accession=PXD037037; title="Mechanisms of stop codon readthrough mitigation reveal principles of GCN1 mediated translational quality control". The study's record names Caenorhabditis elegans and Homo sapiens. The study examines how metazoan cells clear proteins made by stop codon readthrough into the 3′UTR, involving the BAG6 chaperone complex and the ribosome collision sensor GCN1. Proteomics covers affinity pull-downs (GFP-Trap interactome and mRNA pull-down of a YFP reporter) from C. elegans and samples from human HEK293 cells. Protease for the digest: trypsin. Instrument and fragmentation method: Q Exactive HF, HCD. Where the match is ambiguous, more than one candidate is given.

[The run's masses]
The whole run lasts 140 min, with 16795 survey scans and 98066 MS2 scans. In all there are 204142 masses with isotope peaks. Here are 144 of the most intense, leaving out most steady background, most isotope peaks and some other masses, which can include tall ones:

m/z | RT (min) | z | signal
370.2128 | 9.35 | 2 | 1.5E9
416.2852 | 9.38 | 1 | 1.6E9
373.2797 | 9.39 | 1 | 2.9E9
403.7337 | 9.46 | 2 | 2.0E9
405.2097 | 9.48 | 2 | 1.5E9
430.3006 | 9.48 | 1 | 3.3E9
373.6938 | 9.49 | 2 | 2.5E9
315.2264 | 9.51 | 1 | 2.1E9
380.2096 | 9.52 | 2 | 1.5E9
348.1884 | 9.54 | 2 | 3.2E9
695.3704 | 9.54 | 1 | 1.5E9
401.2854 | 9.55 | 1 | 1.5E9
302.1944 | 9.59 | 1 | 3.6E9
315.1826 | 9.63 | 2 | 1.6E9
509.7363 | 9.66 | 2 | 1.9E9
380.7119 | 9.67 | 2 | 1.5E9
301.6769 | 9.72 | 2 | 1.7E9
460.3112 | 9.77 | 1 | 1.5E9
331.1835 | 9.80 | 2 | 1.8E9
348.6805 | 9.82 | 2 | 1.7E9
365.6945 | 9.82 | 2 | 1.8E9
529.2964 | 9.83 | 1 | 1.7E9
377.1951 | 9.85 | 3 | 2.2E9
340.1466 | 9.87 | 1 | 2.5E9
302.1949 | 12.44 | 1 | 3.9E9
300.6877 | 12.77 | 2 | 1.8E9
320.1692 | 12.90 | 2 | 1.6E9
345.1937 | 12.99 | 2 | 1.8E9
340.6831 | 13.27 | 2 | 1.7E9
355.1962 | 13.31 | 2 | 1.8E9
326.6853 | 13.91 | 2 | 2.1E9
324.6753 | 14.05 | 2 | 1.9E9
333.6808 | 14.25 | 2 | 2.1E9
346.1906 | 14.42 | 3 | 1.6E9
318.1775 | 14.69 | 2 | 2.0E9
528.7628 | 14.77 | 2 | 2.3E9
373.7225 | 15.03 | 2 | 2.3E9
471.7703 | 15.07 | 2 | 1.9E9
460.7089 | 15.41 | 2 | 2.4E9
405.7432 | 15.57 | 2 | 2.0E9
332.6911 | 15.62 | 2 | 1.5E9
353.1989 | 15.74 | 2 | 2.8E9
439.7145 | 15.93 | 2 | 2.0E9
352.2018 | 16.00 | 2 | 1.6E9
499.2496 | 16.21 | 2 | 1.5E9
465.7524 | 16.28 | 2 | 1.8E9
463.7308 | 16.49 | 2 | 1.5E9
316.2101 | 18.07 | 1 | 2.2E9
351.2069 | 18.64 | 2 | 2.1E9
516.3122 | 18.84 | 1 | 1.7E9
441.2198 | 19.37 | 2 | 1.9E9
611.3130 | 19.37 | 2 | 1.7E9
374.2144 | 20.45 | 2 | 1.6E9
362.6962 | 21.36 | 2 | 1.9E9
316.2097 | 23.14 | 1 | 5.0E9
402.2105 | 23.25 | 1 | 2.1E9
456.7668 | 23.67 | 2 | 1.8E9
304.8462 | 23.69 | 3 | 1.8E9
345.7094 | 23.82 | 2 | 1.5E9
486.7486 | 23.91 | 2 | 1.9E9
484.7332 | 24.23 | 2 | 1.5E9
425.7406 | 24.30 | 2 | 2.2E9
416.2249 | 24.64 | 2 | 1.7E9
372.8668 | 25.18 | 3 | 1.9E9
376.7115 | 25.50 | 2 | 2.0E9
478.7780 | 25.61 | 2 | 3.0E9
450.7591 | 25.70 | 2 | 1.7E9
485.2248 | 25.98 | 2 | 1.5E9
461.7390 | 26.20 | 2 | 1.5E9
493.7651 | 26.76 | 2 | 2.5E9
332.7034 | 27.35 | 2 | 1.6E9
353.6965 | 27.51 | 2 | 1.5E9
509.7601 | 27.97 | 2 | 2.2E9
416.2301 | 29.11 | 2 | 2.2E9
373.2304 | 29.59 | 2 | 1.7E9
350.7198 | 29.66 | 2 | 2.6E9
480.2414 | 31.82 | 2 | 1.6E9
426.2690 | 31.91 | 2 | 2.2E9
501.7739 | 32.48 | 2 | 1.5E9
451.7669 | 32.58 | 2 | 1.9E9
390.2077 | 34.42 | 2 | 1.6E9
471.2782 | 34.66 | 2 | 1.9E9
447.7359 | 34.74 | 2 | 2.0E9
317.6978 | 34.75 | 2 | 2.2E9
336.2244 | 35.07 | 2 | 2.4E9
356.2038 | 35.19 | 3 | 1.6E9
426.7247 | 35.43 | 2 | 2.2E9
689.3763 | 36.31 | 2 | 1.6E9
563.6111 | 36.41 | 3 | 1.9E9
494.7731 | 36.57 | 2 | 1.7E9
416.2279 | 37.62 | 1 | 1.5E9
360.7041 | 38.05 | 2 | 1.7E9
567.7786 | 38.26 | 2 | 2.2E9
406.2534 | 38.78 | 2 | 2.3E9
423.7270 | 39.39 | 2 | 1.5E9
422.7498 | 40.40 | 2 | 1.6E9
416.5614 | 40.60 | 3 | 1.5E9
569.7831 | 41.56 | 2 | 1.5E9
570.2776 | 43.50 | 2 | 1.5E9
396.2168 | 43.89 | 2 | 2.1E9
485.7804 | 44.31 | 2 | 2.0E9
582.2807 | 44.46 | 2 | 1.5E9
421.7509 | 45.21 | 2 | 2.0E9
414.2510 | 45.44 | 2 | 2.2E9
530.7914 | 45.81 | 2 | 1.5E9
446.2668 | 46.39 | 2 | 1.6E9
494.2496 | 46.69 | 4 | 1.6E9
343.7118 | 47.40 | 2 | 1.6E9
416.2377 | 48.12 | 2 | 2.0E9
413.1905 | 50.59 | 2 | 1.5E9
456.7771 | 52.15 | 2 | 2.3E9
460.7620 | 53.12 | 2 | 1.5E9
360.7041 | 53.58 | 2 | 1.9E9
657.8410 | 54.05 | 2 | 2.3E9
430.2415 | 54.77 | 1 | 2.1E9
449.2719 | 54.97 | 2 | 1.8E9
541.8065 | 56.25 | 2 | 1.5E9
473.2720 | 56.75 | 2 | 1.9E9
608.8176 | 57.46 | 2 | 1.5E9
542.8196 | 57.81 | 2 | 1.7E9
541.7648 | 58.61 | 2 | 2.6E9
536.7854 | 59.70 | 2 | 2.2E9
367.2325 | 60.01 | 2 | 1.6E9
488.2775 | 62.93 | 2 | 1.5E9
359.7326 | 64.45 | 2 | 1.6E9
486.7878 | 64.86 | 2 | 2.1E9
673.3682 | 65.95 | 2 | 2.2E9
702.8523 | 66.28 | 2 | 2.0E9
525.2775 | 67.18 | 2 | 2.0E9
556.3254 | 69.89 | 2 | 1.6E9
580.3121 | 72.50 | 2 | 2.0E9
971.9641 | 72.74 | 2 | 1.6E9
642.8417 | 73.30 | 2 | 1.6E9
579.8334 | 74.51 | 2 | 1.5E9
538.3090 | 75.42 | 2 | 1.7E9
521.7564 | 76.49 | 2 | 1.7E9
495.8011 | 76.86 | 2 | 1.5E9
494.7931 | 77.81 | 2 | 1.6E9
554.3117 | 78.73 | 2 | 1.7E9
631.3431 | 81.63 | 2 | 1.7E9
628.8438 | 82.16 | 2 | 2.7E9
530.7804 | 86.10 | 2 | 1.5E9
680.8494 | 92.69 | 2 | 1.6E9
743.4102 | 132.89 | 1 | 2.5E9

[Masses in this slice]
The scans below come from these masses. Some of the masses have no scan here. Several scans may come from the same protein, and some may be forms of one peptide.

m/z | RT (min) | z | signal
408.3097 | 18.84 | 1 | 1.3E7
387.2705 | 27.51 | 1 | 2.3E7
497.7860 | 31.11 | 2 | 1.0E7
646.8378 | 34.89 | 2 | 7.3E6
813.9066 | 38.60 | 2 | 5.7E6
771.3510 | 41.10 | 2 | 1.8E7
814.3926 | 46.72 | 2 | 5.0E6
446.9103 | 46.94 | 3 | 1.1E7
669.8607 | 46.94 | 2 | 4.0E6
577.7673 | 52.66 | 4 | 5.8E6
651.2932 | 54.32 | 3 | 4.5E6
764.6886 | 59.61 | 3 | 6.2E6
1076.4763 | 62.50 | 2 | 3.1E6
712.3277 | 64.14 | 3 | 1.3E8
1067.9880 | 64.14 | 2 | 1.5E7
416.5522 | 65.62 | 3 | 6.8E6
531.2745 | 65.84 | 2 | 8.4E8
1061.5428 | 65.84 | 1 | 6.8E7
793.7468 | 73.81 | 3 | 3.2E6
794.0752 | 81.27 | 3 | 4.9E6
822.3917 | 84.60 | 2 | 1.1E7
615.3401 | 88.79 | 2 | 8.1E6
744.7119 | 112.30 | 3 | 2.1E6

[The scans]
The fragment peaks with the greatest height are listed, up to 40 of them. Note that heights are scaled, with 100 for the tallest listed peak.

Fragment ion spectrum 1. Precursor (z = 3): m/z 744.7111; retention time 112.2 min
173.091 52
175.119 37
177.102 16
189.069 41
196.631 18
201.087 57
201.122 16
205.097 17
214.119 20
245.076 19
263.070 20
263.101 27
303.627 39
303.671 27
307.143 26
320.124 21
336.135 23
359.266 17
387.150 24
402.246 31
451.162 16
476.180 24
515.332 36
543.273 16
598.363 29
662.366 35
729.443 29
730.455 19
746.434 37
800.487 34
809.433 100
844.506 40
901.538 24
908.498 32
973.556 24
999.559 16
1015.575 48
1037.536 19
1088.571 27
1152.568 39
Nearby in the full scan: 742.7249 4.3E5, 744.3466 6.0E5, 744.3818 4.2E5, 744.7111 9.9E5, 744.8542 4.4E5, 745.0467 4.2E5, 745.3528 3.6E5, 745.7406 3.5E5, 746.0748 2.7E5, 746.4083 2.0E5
Interpretation: AEEGIAAGGVM[Oxidation]DVNTALQEVLK as its M+1 isotope, good, 90%
Source protein: Small ribosomal subunit protein eS12 (RPS12, P25398, Homo sapiens)
Assigned peaks:
201.087: b(2)
173.091: a(2)
1015.575: y(9)
800.487: y(7)
729.443: y(6)
598.363: y(5)-18
387.150: b(4)
476.180: internal-M[Oxidation]DVN
901.538: y(8)
214.119: internal-GGV
359.266: y(3)

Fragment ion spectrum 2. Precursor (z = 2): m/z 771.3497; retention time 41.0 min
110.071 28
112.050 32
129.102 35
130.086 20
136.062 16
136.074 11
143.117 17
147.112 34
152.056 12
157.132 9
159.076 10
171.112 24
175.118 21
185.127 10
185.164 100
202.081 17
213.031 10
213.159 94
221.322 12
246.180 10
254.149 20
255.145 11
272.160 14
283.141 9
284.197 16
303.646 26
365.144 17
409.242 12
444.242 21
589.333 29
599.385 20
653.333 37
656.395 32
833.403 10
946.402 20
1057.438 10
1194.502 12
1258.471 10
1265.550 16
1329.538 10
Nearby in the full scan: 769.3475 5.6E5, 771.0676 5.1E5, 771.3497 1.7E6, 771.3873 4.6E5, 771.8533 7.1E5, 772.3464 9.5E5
Interpretation: VLASNC[Carbamidomethyl]DEPM[Oxidation]YVK, firm, 98%
Source protein: Small ribosomal subunit protein eS12 (RPS12, P25398, Homo sapiens)
Assigned peaks:
185.164: a(2)
213.159: b(2)
653.333: y(5)
129.102: y(1)-18
147.112: y(1)
589.333: y(5)-64
130.086: y(1)-17
254.149: internal-LAS-18
202.081: internal-SN
284.197: b(3)
1265.550: y(11)-64
272.160: internal-LAS
409.242: y(3)
1194.502: y(10)-64
136.074: Imm-Y
246.180: y(2)
1057.438: y(8)
159.076: internal-AS
185.127: internal-LA
1329.538: y(11)
833.403: y(7)-64
157.132: internal-LA-28

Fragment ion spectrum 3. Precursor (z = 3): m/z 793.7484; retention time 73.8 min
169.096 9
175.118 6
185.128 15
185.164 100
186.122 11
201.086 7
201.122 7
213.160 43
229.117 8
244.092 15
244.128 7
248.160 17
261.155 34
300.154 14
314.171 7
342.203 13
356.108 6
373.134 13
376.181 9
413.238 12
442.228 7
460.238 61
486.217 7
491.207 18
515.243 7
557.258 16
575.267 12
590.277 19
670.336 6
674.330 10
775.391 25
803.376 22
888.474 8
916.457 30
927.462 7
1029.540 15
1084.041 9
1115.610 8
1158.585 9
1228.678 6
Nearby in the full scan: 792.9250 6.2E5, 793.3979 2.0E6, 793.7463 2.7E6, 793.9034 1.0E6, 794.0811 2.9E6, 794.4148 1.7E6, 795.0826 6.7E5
Interpretation: LVEALC[Carbamidomethyl]AEHQINLIK[Carbamidomethyl]VDDNK, good, 90%
Source protein: Small ribosomal subunit protein eS12 (RPS12, P25398, Homo sapiens)
Assigned peaks:
185.164: a(2)
213.160: b(2)
261.155: y(2)
775.391: y(6)
590.277: y(5)
491.207: y(4)
185.128: internal-AL
300.154: internal-VEA
342.203: b(3)
413.238: b(4)
1084.041: y(18)^2
376.181: y(3)
888.474: y(7)
1115.610: y(9)
229.117: internal-VE
515.243: internal-K[Carbamidomethyl]VDD
927.462: y(15)^2
314.171: internal-EAL
244.128: y(2)-17
201.086: internal-EA
201.122: internal-VE-28
1228.678: y(10)

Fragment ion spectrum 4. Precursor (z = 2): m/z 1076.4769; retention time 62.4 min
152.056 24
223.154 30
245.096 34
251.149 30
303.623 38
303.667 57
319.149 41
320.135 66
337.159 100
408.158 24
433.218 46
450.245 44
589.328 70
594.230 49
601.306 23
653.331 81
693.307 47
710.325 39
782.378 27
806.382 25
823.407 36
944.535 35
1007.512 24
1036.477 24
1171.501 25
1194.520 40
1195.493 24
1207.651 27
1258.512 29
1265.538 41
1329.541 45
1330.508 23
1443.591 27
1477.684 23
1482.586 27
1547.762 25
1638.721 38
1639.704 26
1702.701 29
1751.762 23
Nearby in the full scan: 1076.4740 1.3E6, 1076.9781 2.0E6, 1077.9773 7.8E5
Interpretation: unknown

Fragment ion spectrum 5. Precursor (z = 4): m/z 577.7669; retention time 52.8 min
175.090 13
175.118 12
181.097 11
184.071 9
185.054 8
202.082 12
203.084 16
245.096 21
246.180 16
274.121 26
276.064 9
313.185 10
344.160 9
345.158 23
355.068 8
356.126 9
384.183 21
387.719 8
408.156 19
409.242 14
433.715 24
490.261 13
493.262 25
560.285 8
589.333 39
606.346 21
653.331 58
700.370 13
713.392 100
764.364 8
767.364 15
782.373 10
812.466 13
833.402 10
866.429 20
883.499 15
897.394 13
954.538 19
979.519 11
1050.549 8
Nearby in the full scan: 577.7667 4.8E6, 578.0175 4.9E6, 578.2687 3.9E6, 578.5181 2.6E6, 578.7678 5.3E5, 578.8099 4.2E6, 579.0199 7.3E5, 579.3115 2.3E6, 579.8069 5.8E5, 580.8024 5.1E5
Against scan 2, the neutral mass is about 766.35 Da heavier. The peaks in common include that scan's y(2), y(3) and y(5). Moved by the same mass: that scan's b(2) to 979.519 (b(8) here), b(3) to 1050.549 (b(9) here).
Interpretation: RQ[Deamidated]AHLC[Carbamidomethyl]VLASNC[Carbamidomethyl]DEPM[Oxidation]YVK, fair, 70%
Source protein: Small ribosomal subunit protein eS12 (RPS12, P25398, Homo sapiens), if the peptide is right
Assigned peaks:
653.331: y(5)
589.333: y(5)-64
433.715: b(7)^2
384.183: b(6)^2
866.429: b(7)
408.156: internal-PM[Oxidation]Y
246.180: y(2)
767.364: b(6)
409.242: y(3)
897.394: y(7)
490.261: b(8)^2
979.519: b(8)
782.373: y(6)
833.402: y(7)-64
560.285: b(10)-18^2
764.364: y(6)-18
1050.549: b(9)

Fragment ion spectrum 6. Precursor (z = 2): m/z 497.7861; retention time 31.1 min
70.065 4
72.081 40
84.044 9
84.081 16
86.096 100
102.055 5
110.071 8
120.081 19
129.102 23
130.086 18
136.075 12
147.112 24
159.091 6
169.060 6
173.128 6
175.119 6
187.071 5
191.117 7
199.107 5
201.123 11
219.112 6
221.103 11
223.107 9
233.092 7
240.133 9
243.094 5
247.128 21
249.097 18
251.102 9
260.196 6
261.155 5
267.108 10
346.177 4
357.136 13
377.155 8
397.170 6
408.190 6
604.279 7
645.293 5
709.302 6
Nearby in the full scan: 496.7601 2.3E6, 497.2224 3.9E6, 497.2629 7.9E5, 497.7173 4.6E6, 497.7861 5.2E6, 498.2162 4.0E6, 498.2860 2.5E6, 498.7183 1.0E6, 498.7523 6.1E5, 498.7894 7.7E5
Interpretation: EHQINLIK, tentative, 40%
Source protein: Small ribosomal subunit protein eS12 (RPS12, P25398, Homo sapiens), if the peptide is right
Assigned peaks:
86.096: Imm-L/I
147.112: y(1)
129.102: y(1)-18
130.086: y(1)-17
249.097: b(2)-18
84.081: Imm-K-17
267.108: b(2)
84.044: Imm-E-18
110.071: Imm-H
377.155: b(3)-18
604.279: b(5)-18
260.196: y(2)
102.055: a(1)

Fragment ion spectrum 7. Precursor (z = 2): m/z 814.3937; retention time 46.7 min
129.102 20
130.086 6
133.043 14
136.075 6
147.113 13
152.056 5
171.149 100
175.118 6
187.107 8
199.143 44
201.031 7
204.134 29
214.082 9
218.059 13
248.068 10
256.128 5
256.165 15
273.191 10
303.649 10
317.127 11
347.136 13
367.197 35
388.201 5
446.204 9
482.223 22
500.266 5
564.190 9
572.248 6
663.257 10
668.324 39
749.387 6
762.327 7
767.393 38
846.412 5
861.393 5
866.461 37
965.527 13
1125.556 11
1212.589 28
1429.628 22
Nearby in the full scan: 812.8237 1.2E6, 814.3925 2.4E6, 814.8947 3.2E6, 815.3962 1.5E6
Interpretation: VVGC[Carbamidomethyl]SC[Carbamidomethyl]VVVK[Carboxymethyl]DYGK, fair, 75%
Source protein: Small ribosomal subunit protein eS12 (RPS12, P25398, Homo sapiens), if the peptide is right
Assigned peaks:
171.149: a(2)
199.143: b(2)
668.324: y(5)
767.393: y(6)
866.461: y(7)
367.197: y(3)
204.134: y(2)
1212.589: y(10)
1429.628: y(12)
482.223: y(4)
129.102: y(1)-18
256.165: b(3)
133.043: Imm-C(cam)
147.113: y(1)
965.527: y(8)
347.136: internal-SC[Carbamidomethyl]V
218.059: internal-GC[Carbamidomethyl]
1125.556: y(9)
317.127: internal-VGC[Carbamidomethyl]
248.068: internal-C[Carbamidomethyl]S
663.257: b(6)
446.204: internal-SC[Carbamidomethyl]VV
187.107: y(2)-17
762.327: b(7)
136.075: Imm-Y
130.086: y(1)-17
749.387: y(6)-18
500.266: internal-VVK[Carboxymethyl]D
861.393: b(8)

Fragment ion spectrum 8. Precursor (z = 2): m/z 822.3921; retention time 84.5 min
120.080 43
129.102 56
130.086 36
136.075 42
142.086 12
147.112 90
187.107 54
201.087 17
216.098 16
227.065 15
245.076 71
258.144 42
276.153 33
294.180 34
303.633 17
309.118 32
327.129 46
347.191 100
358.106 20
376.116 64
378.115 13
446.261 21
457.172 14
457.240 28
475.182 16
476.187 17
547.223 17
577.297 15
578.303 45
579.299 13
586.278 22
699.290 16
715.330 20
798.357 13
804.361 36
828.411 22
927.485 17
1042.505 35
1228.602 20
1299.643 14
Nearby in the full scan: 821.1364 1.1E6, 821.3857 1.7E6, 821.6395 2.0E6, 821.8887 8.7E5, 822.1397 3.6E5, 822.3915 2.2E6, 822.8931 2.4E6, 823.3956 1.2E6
Interpretation: ESQAK[Carboxymethyl]DVIEEYFK, fair, 75%
Source protein: Small ribosomal subunit protein eS12 (RPS12, P25398, Homo sapiens), if the peptide is right
Assigned peaks:
147.112: y(1)
129.102: y(1)-18
327.129: b(3)-18
120.080: Imm-F
136.075: Imm-Y
130.086: y(1)-17
1042.505: y(8)
294.180: y(2)
457.240: y(3)
586.278: y(4)
828.411: y(6)
715.330: y(5)
1228.602: y(9)
927.485: y(7)
699.290: b(6)-18
1299.643: y(10)
798.357: b(7)-18

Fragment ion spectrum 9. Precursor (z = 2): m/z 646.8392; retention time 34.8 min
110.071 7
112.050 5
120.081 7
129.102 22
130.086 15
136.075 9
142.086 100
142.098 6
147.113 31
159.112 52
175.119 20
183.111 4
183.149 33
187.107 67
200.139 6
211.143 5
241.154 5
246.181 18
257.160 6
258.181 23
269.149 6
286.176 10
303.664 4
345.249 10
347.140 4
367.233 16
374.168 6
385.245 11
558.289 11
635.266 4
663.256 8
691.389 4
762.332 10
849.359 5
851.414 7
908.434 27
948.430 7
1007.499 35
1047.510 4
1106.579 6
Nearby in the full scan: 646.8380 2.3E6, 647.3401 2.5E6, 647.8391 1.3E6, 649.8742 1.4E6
Interpretation: K[Carboxymethyl]VVGC[Carbamidomethyl]SC[Carbamidomethyl]VVVK, fair, 75%
Source protein: Small ribosomal subunit protein eS12 (RPS12, P25398, Homo sapiens), if the peptide is right
Assigned peaks:
159.112: a(1)
1007.499: y(9)
147.113: y(1)
908.434: y(8)
258.181: a(2)
129.102: y(1)-18
246.181: y(2)
367.233: b(3)-18
130.086: y(1)-17
385.245: b(3)
286.176: b(2)
345.249: y(3)
948.430: b(8)
851.414: y(7)
269.149: b(2)-17
1106.579: y(10)
849.359: b(7)
691.389: y(6)
347.140: internal-SC[Carbamidomethyl]V
1047.510: b(9)

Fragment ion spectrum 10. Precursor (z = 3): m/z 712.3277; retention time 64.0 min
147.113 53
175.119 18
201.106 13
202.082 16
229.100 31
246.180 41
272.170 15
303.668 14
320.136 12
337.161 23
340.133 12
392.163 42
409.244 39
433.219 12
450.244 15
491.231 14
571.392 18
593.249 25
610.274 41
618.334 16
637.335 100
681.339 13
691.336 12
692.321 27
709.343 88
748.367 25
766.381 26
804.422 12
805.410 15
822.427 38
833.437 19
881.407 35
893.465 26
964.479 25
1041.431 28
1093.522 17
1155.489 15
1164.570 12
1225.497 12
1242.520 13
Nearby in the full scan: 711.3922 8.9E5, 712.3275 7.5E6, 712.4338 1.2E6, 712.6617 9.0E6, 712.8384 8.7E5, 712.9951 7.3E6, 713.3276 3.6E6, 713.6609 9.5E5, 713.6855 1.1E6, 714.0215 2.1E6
Relative to scan 2, this peptide measures about 593.28 Da heavier. Recurring here: scan 2's y(1), y(2) and y(3).
Interpretation: QAHLC[Carbamidomethyl]VLASNC[Carbamidomethyl]DEPMYVK, firm, 99%
Source protein: Small ribosomal subunit protein eS12 (RPS12, P25398, Homo sapiens)
Assigned peaks:
637.335: y(5)
709.343: b(6)
147.113: y(1)
392.163: internal-PMY
246.180: y(2)
610.274: b(5)
409.244: y(3)
822.427: b(7)
881.407: y(7)
229.100: internal-PM
1041.431: y(8)
692.321: b(6)-17
766.381: y(6)
893.465: b(8)
593.249: b(5)-17
748.367: y(6)-18
337.161: b(3)
202.082: internal-SN
450.244: b(4)
491.231: internal-PMYV
201.106: internal-PM-28
1242.520: y(10)
320.136: b(3)-17
433.219: b(4)-17
804.422: b(7)-18
691.336: b(6)-18

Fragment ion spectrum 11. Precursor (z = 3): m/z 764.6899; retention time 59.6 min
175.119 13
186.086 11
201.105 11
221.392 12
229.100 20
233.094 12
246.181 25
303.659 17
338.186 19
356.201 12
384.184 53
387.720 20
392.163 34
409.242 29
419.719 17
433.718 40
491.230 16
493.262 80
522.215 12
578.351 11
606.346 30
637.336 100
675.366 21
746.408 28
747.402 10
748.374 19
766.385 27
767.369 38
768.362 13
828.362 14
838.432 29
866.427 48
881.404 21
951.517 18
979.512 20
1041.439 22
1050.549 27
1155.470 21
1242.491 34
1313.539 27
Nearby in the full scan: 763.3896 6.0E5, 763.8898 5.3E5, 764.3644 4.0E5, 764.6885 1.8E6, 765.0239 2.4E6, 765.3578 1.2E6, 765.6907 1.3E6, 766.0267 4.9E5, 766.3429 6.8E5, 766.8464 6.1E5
Interpretation: unidentified

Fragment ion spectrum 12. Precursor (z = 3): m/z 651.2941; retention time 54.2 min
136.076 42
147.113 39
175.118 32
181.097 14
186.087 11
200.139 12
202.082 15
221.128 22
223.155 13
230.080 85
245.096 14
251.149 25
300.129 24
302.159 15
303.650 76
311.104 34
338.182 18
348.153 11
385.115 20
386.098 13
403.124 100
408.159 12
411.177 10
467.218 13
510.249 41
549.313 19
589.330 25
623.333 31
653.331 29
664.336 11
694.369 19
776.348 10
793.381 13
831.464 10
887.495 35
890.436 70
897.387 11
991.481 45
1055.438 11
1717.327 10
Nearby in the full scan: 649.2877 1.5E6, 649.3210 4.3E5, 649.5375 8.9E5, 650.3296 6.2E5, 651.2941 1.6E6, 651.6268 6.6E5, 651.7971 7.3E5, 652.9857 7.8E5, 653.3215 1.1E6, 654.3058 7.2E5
Compared with scan 2, the neutral mass is about 410.18 Da heavier. Recurring here: that scan's y(1) and y(5). Shifted by that mass: scan 2's b(2) to 623.333 (b(5) here), b(3) to 694.369 (b(6) here).
Interpretation: HLC[Carbamidomethyl]VLASNC[Carbamidomethyl]DEPM[Oxidation]YVK, firm, 98%
Source protein: Small ribosomal subunit protein eS12 (RPS12, P25398, Homo sapiens)
Assigned peaks:
136.076: Imm-Y
510.249: b(4)
147.113: y(1)
623.333: b(5)
653.331: y(5)
589.330: y(5)-64
251.149: b(2)
694.369: b(6)
223.155: a(2)
408.159: internal-PM[Oxidation]Y
411.177: b(3)

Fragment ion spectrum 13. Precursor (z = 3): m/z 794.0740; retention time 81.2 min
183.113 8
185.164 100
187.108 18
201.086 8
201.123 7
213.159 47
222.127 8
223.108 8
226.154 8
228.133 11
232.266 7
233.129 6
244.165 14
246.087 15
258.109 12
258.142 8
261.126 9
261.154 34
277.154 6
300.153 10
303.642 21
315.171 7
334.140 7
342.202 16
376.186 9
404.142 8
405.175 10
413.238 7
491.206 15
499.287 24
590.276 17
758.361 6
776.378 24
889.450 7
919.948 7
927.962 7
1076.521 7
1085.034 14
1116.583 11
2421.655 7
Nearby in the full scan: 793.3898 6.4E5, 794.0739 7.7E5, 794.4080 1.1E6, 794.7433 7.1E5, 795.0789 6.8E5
Against scan 3, the neutral mass is about 0.98 Da heavier. Recurring here: scan 3's b(2), b(3), b(4), y(2), y(3), y(4) and y(5). Shifted by that mass, divided by the ion's charge: scan 3's y(6) to 776.378, y(7) to 889.450, y(9) to 1116.583, y(15)^2 to 927.962.
Interpretation: LVEALC[Carbamidomethyl]AEHQINLIK[Carboxymethyl]VDDNK, fair, 75%
Source protein: Small ribosomal subunit protein eS12 (RPS12, P25398, Homo sapiens), if the peptide is right
Assigned peaks:
185.164: a(2)
213.159: b(2)
261.154: y(2)
776.378: y(6)
590.276: y(5)
342.202: b(3)
491.206: y(4)
228.133: internal-IN
1116.583: y(9)
300.153: internal-VEA
376.186: y(3)
201.086: internal-EA
889.450: y(7)
413.238: b(4)
927.962: y(15)^2
758.361: y(6)-18

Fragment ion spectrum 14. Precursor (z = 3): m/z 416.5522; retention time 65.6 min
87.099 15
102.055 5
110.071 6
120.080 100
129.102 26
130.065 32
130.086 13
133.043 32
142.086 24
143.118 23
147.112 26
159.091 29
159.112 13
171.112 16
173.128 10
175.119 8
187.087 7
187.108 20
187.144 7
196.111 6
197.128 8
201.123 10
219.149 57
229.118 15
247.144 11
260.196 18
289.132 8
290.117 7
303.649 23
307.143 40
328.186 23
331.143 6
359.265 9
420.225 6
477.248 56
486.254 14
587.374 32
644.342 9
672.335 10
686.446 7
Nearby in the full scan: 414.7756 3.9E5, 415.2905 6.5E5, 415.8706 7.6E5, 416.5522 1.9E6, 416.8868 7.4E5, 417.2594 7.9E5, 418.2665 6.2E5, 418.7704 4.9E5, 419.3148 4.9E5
Interpretation: K[Carboxymethyl]LGEWVGLC[Carbamidomethyl]K, fair, 75%
Source protein: Small ribosomal subunit protein eS12 (RPS12, P25398, Homo sapiens), if the peptide is right
Assigned peaks:
477.248: y(4)
307.143: y(2)
133.043: Imm-C(cam)
159.091: Imm-W
147.112: y(1)
129.102: y(1)-18
142.086: b(2)-17^2
486.254: b(4)
159.112: a(1)
130.086: y(1)-17
672.335: b(5)
644.342: a(5)
289.132: y(2)-18
290.117: y(2)-17
420.225: y(3)
331.143: internal-GLC[Carbamidomethyl]
102.055: Imm-E

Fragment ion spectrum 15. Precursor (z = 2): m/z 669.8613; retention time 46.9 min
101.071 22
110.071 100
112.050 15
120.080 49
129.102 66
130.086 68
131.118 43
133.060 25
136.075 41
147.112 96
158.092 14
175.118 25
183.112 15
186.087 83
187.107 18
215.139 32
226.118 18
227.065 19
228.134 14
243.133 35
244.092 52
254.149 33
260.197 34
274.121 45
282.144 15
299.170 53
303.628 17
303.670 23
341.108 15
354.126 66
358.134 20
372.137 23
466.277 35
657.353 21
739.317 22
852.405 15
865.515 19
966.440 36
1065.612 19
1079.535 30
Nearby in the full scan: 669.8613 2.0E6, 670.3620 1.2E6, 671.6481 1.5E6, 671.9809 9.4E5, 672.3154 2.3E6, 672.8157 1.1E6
Interpretation: LC[Carbamidomethyl]AEHQINLIK, firm, 99%
Source protein: Small ribosomal subunit protein eS12 (RPS12, P25398, Homo sapiens)
Assigned peaks:
110.071: Imm-H
147.112: y(1)
130.086: y(1)-17
129.102: y(1)-18
274.121: b(2)
966.440: b(8)
260.197: y(2)
1079.535: b(9)
101.071: Imm-Q
739.317: b(6)
1065.612: y(9)
865.515: y(7)
852.405: b(7)

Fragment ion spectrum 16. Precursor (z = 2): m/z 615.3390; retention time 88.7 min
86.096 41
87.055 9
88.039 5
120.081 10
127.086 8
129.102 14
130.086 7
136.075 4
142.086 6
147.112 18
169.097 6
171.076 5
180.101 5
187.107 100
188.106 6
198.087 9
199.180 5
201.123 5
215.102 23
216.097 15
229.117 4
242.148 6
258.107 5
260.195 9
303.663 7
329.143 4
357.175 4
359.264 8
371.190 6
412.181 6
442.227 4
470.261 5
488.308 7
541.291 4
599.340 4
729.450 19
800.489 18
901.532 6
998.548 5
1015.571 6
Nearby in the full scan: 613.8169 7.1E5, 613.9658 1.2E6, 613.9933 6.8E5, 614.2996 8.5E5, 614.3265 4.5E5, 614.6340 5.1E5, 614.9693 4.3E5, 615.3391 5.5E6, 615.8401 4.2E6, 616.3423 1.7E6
Interpretation: DVNTALQEVLK, firm, 99%
Source protein: Small ribosomal subunit protein eS12 (RPS12, P25398, Homo sapiens)
Assigned peaks:
187.107: a(2)
86.096: Imm-L/I
215.102: b(2)
729.450: y(6)
147.112: y(1)
800.489: y(7)
216.097: internal-NT
129.102: y(1)-18
198.087: internal-NT-18
87.055: Imm-N
260.195: y(2)
359.264: y(3)
130.086: y(1)-17
488.308: y(4)
1015.571: y(9)
412.181: b(4)-18
901.532: y(8)
242.148: internal-LQ
371.190: internal-LQE
201.123: internal-EV-28
258.107: internal-QE
88.039: a(1)
998.548: y(9)-17
470.261: internal-LQEV
229.117: internal-EV
357.175: internal-QEV
599.340: y(5)-17
329.143: b(3)
442.227: internal-ALQE

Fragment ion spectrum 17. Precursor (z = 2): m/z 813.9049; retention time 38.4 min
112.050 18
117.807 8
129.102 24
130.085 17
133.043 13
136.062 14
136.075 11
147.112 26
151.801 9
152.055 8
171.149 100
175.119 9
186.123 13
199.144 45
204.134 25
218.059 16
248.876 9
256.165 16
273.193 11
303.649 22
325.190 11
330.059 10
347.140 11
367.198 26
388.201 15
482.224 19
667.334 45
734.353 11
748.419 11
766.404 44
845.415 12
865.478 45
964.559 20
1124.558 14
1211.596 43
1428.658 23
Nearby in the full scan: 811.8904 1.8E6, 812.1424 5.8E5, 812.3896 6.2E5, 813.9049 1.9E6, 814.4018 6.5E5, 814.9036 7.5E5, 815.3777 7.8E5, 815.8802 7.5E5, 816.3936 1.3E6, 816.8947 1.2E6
Interpretation: VVGC[Carbamidomethyl]SC[Carbamidomethyl]VVVK[Carbamidomethyl]DYGK, fair, 75%
Source protein: Small ribosomal subunit protein eS12 (RPS12, P25398, Homo sapiens), if the peptide is right
Assigned peaks:
171.149: a(2)
865.478: y(7)
199.144: b(2)
667.334: y(5)
766.404: y(6)
1211.596: y(10)
367.198: y(3)
147.112: y(1)
204.134: y(2)
129.102: y(1)-18
1428.658: y(12)
964.559: y(8)
482.224: y(4)
130.085: y(1)-17
218.059: internal-GC[Carbamidomethyl]
256.165: b(3)
1124.558: y(9)
133.043: Imm-C(cam)
186.123: y(2)-18
136.075: Imm-Y
347.140: internal-SC[Carbamidomethyl]V

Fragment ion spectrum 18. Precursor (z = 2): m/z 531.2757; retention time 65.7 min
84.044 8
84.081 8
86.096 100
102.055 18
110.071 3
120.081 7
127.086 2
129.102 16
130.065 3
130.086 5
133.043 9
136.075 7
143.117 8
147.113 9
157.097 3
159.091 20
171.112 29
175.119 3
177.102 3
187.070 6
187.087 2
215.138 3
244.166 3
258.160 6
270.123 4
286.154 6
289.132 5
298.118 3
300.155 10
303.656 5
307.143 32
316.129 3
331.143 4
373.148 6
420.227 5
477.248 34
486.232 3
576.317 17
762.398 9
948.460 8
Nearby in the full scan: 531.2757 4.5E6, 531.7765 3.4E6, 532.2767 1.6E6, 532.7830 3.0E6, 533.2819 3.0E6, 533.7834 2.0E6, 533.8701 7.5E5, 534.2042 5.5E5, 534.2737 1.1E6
Interpretation: LGEWVGLC[Carbamidomethyl]K, firm, 99%
Source protein: Small ribosomal subunit protein eS12 (RPS12, P25398, Homo sapiens)
Assigned peaks:
86.096: Imm-L/I
477.248: y(4)
307.143: y(2)
171.112: b(2)
159.091: Imm-W
102.055: Imm-E
576.317: y(5)
129.102: y(1)-18
300.155: b(3)
147.113: y(1)
133.043: Imm-C(cam)
762.398: y(6)
143.117: a(2)
84.044: Imm-E-18
948.460: y(8)
84.081: Imm-K-17
187.070: internal-GE
286.154: internal-WV
373.148: internal-GEW
258.160: internal-WV-28
130.086: y(1)-17
420.227: y(3)
289.132: y(2)-18
331.143: internal-GLC[Carbamidomethyl]
157.097: internal-VG
316.129: internal-EW
298.118: internal-EW-18
486.232: b(4)

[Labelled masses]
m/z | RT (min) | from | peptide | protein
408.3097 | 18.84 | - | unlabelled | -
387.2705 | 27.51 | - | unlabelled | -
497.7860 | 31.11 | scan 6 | EHQINLIK (only a guess) | RPS12, if the peptide is right
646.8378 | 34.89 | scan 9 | K[Carboxymethyl]VVGC[Carbamidomethyl]SC[Carbamidomethyl]VVVK (uncertain) | RPS12, if the peptide is right
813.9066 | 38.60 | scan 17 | VVGC[Carbamidomethyl]SC[Carbamidomethyl]VVVK[Carbamidomethyl]DYGK (uncertain) | RPS12, if the peptide is right
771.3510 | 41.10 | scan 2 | VLASNC[Carbamidomethyl]DEPM[Oxidation]YVK | RPS12
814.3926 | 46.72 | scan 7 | VVGC[Carbamidomethyl]SC[Carbamidomethyl]VVVK[Carboxymethyl]DYGK (uncertain) | RPS12, if the peptide is right
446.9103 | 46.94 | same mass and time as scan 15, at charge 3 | LC[Carbamidomethyl]AEHQINLIK | RPS12
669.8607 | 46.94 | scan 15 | LC[Carbamidomethyl]AEHQINLIK | RPS12
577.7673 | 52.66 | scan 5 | RQ[Deamidated]AHLC[Carbamidomethyl]VLASNC[Carbamidomethyl]DEPM[Oxidation]YVK (uncertain) | RPS12, if the peptide is right
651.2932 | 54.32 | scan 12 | HLC[Carbamidomethyl]VLASNC[Carbamidomethyl]DEPM[Oxidation]YVK | RPS12
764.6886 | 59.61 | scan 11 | unlabelled | -
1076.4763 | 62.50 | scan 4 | unlabelled | -
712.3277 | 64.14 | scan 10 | QAHLC[Carbamidomethyl]VLASNC[Carbamidomethyl]DEPMYVK | RPS12
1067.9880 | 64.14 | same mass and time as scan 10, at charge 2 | QAHLC[Carbamidomethyl]VLASNC[Carbamidomethyl]DEPMYVK | RPS12
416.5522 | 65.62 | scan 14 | K[Carboxymethyl]LGEWVGLC[Carbamidomethyl]K (uncertain) | RPS12, if the peptide is right
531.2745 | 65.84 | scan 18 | LGEWVGLC[Carbamidomethyl]K | RPS12
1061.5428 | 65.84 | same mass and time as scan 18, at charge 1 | LGEWVGLC[Carbamidomethyl]K | RPS12
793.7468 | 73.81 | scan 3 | LVEALC[Carbamidomethyl]AEHQINLIK[Carbamidomethyl]VDDNK | RPS12
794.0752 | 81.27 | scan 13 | LVEALC[Carbamidomethyl]AEHQINLIK[Carboxymethyl]VDDNK (uncertain) | RPS12, if the peptide is right
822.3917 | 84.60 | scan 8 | ESQAK[Carboxymethyl]DVIEEYFK (uncertain) | RPS12, if the peptide is right
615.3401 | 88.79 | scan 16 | DVNTALQEVLK | RPS12
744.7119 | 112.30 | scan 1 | AEEGIAAGGVM[Oxidation]DVNTALQEVLK as its M+1 isotope | RPS12

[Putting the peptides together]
- Scans 1, 2, 3, 10, 12, 15, 16 and 18: 8 peptides of Small ribosomal subunit protein eS12 (RPS12, P25398, Homo sapiens). These scans cover residues 2-23, 46-83 and 85-93 of its 132 residues. Scans 5, 6, 7, 8, 9, 13, 14 and 17 may belong here too.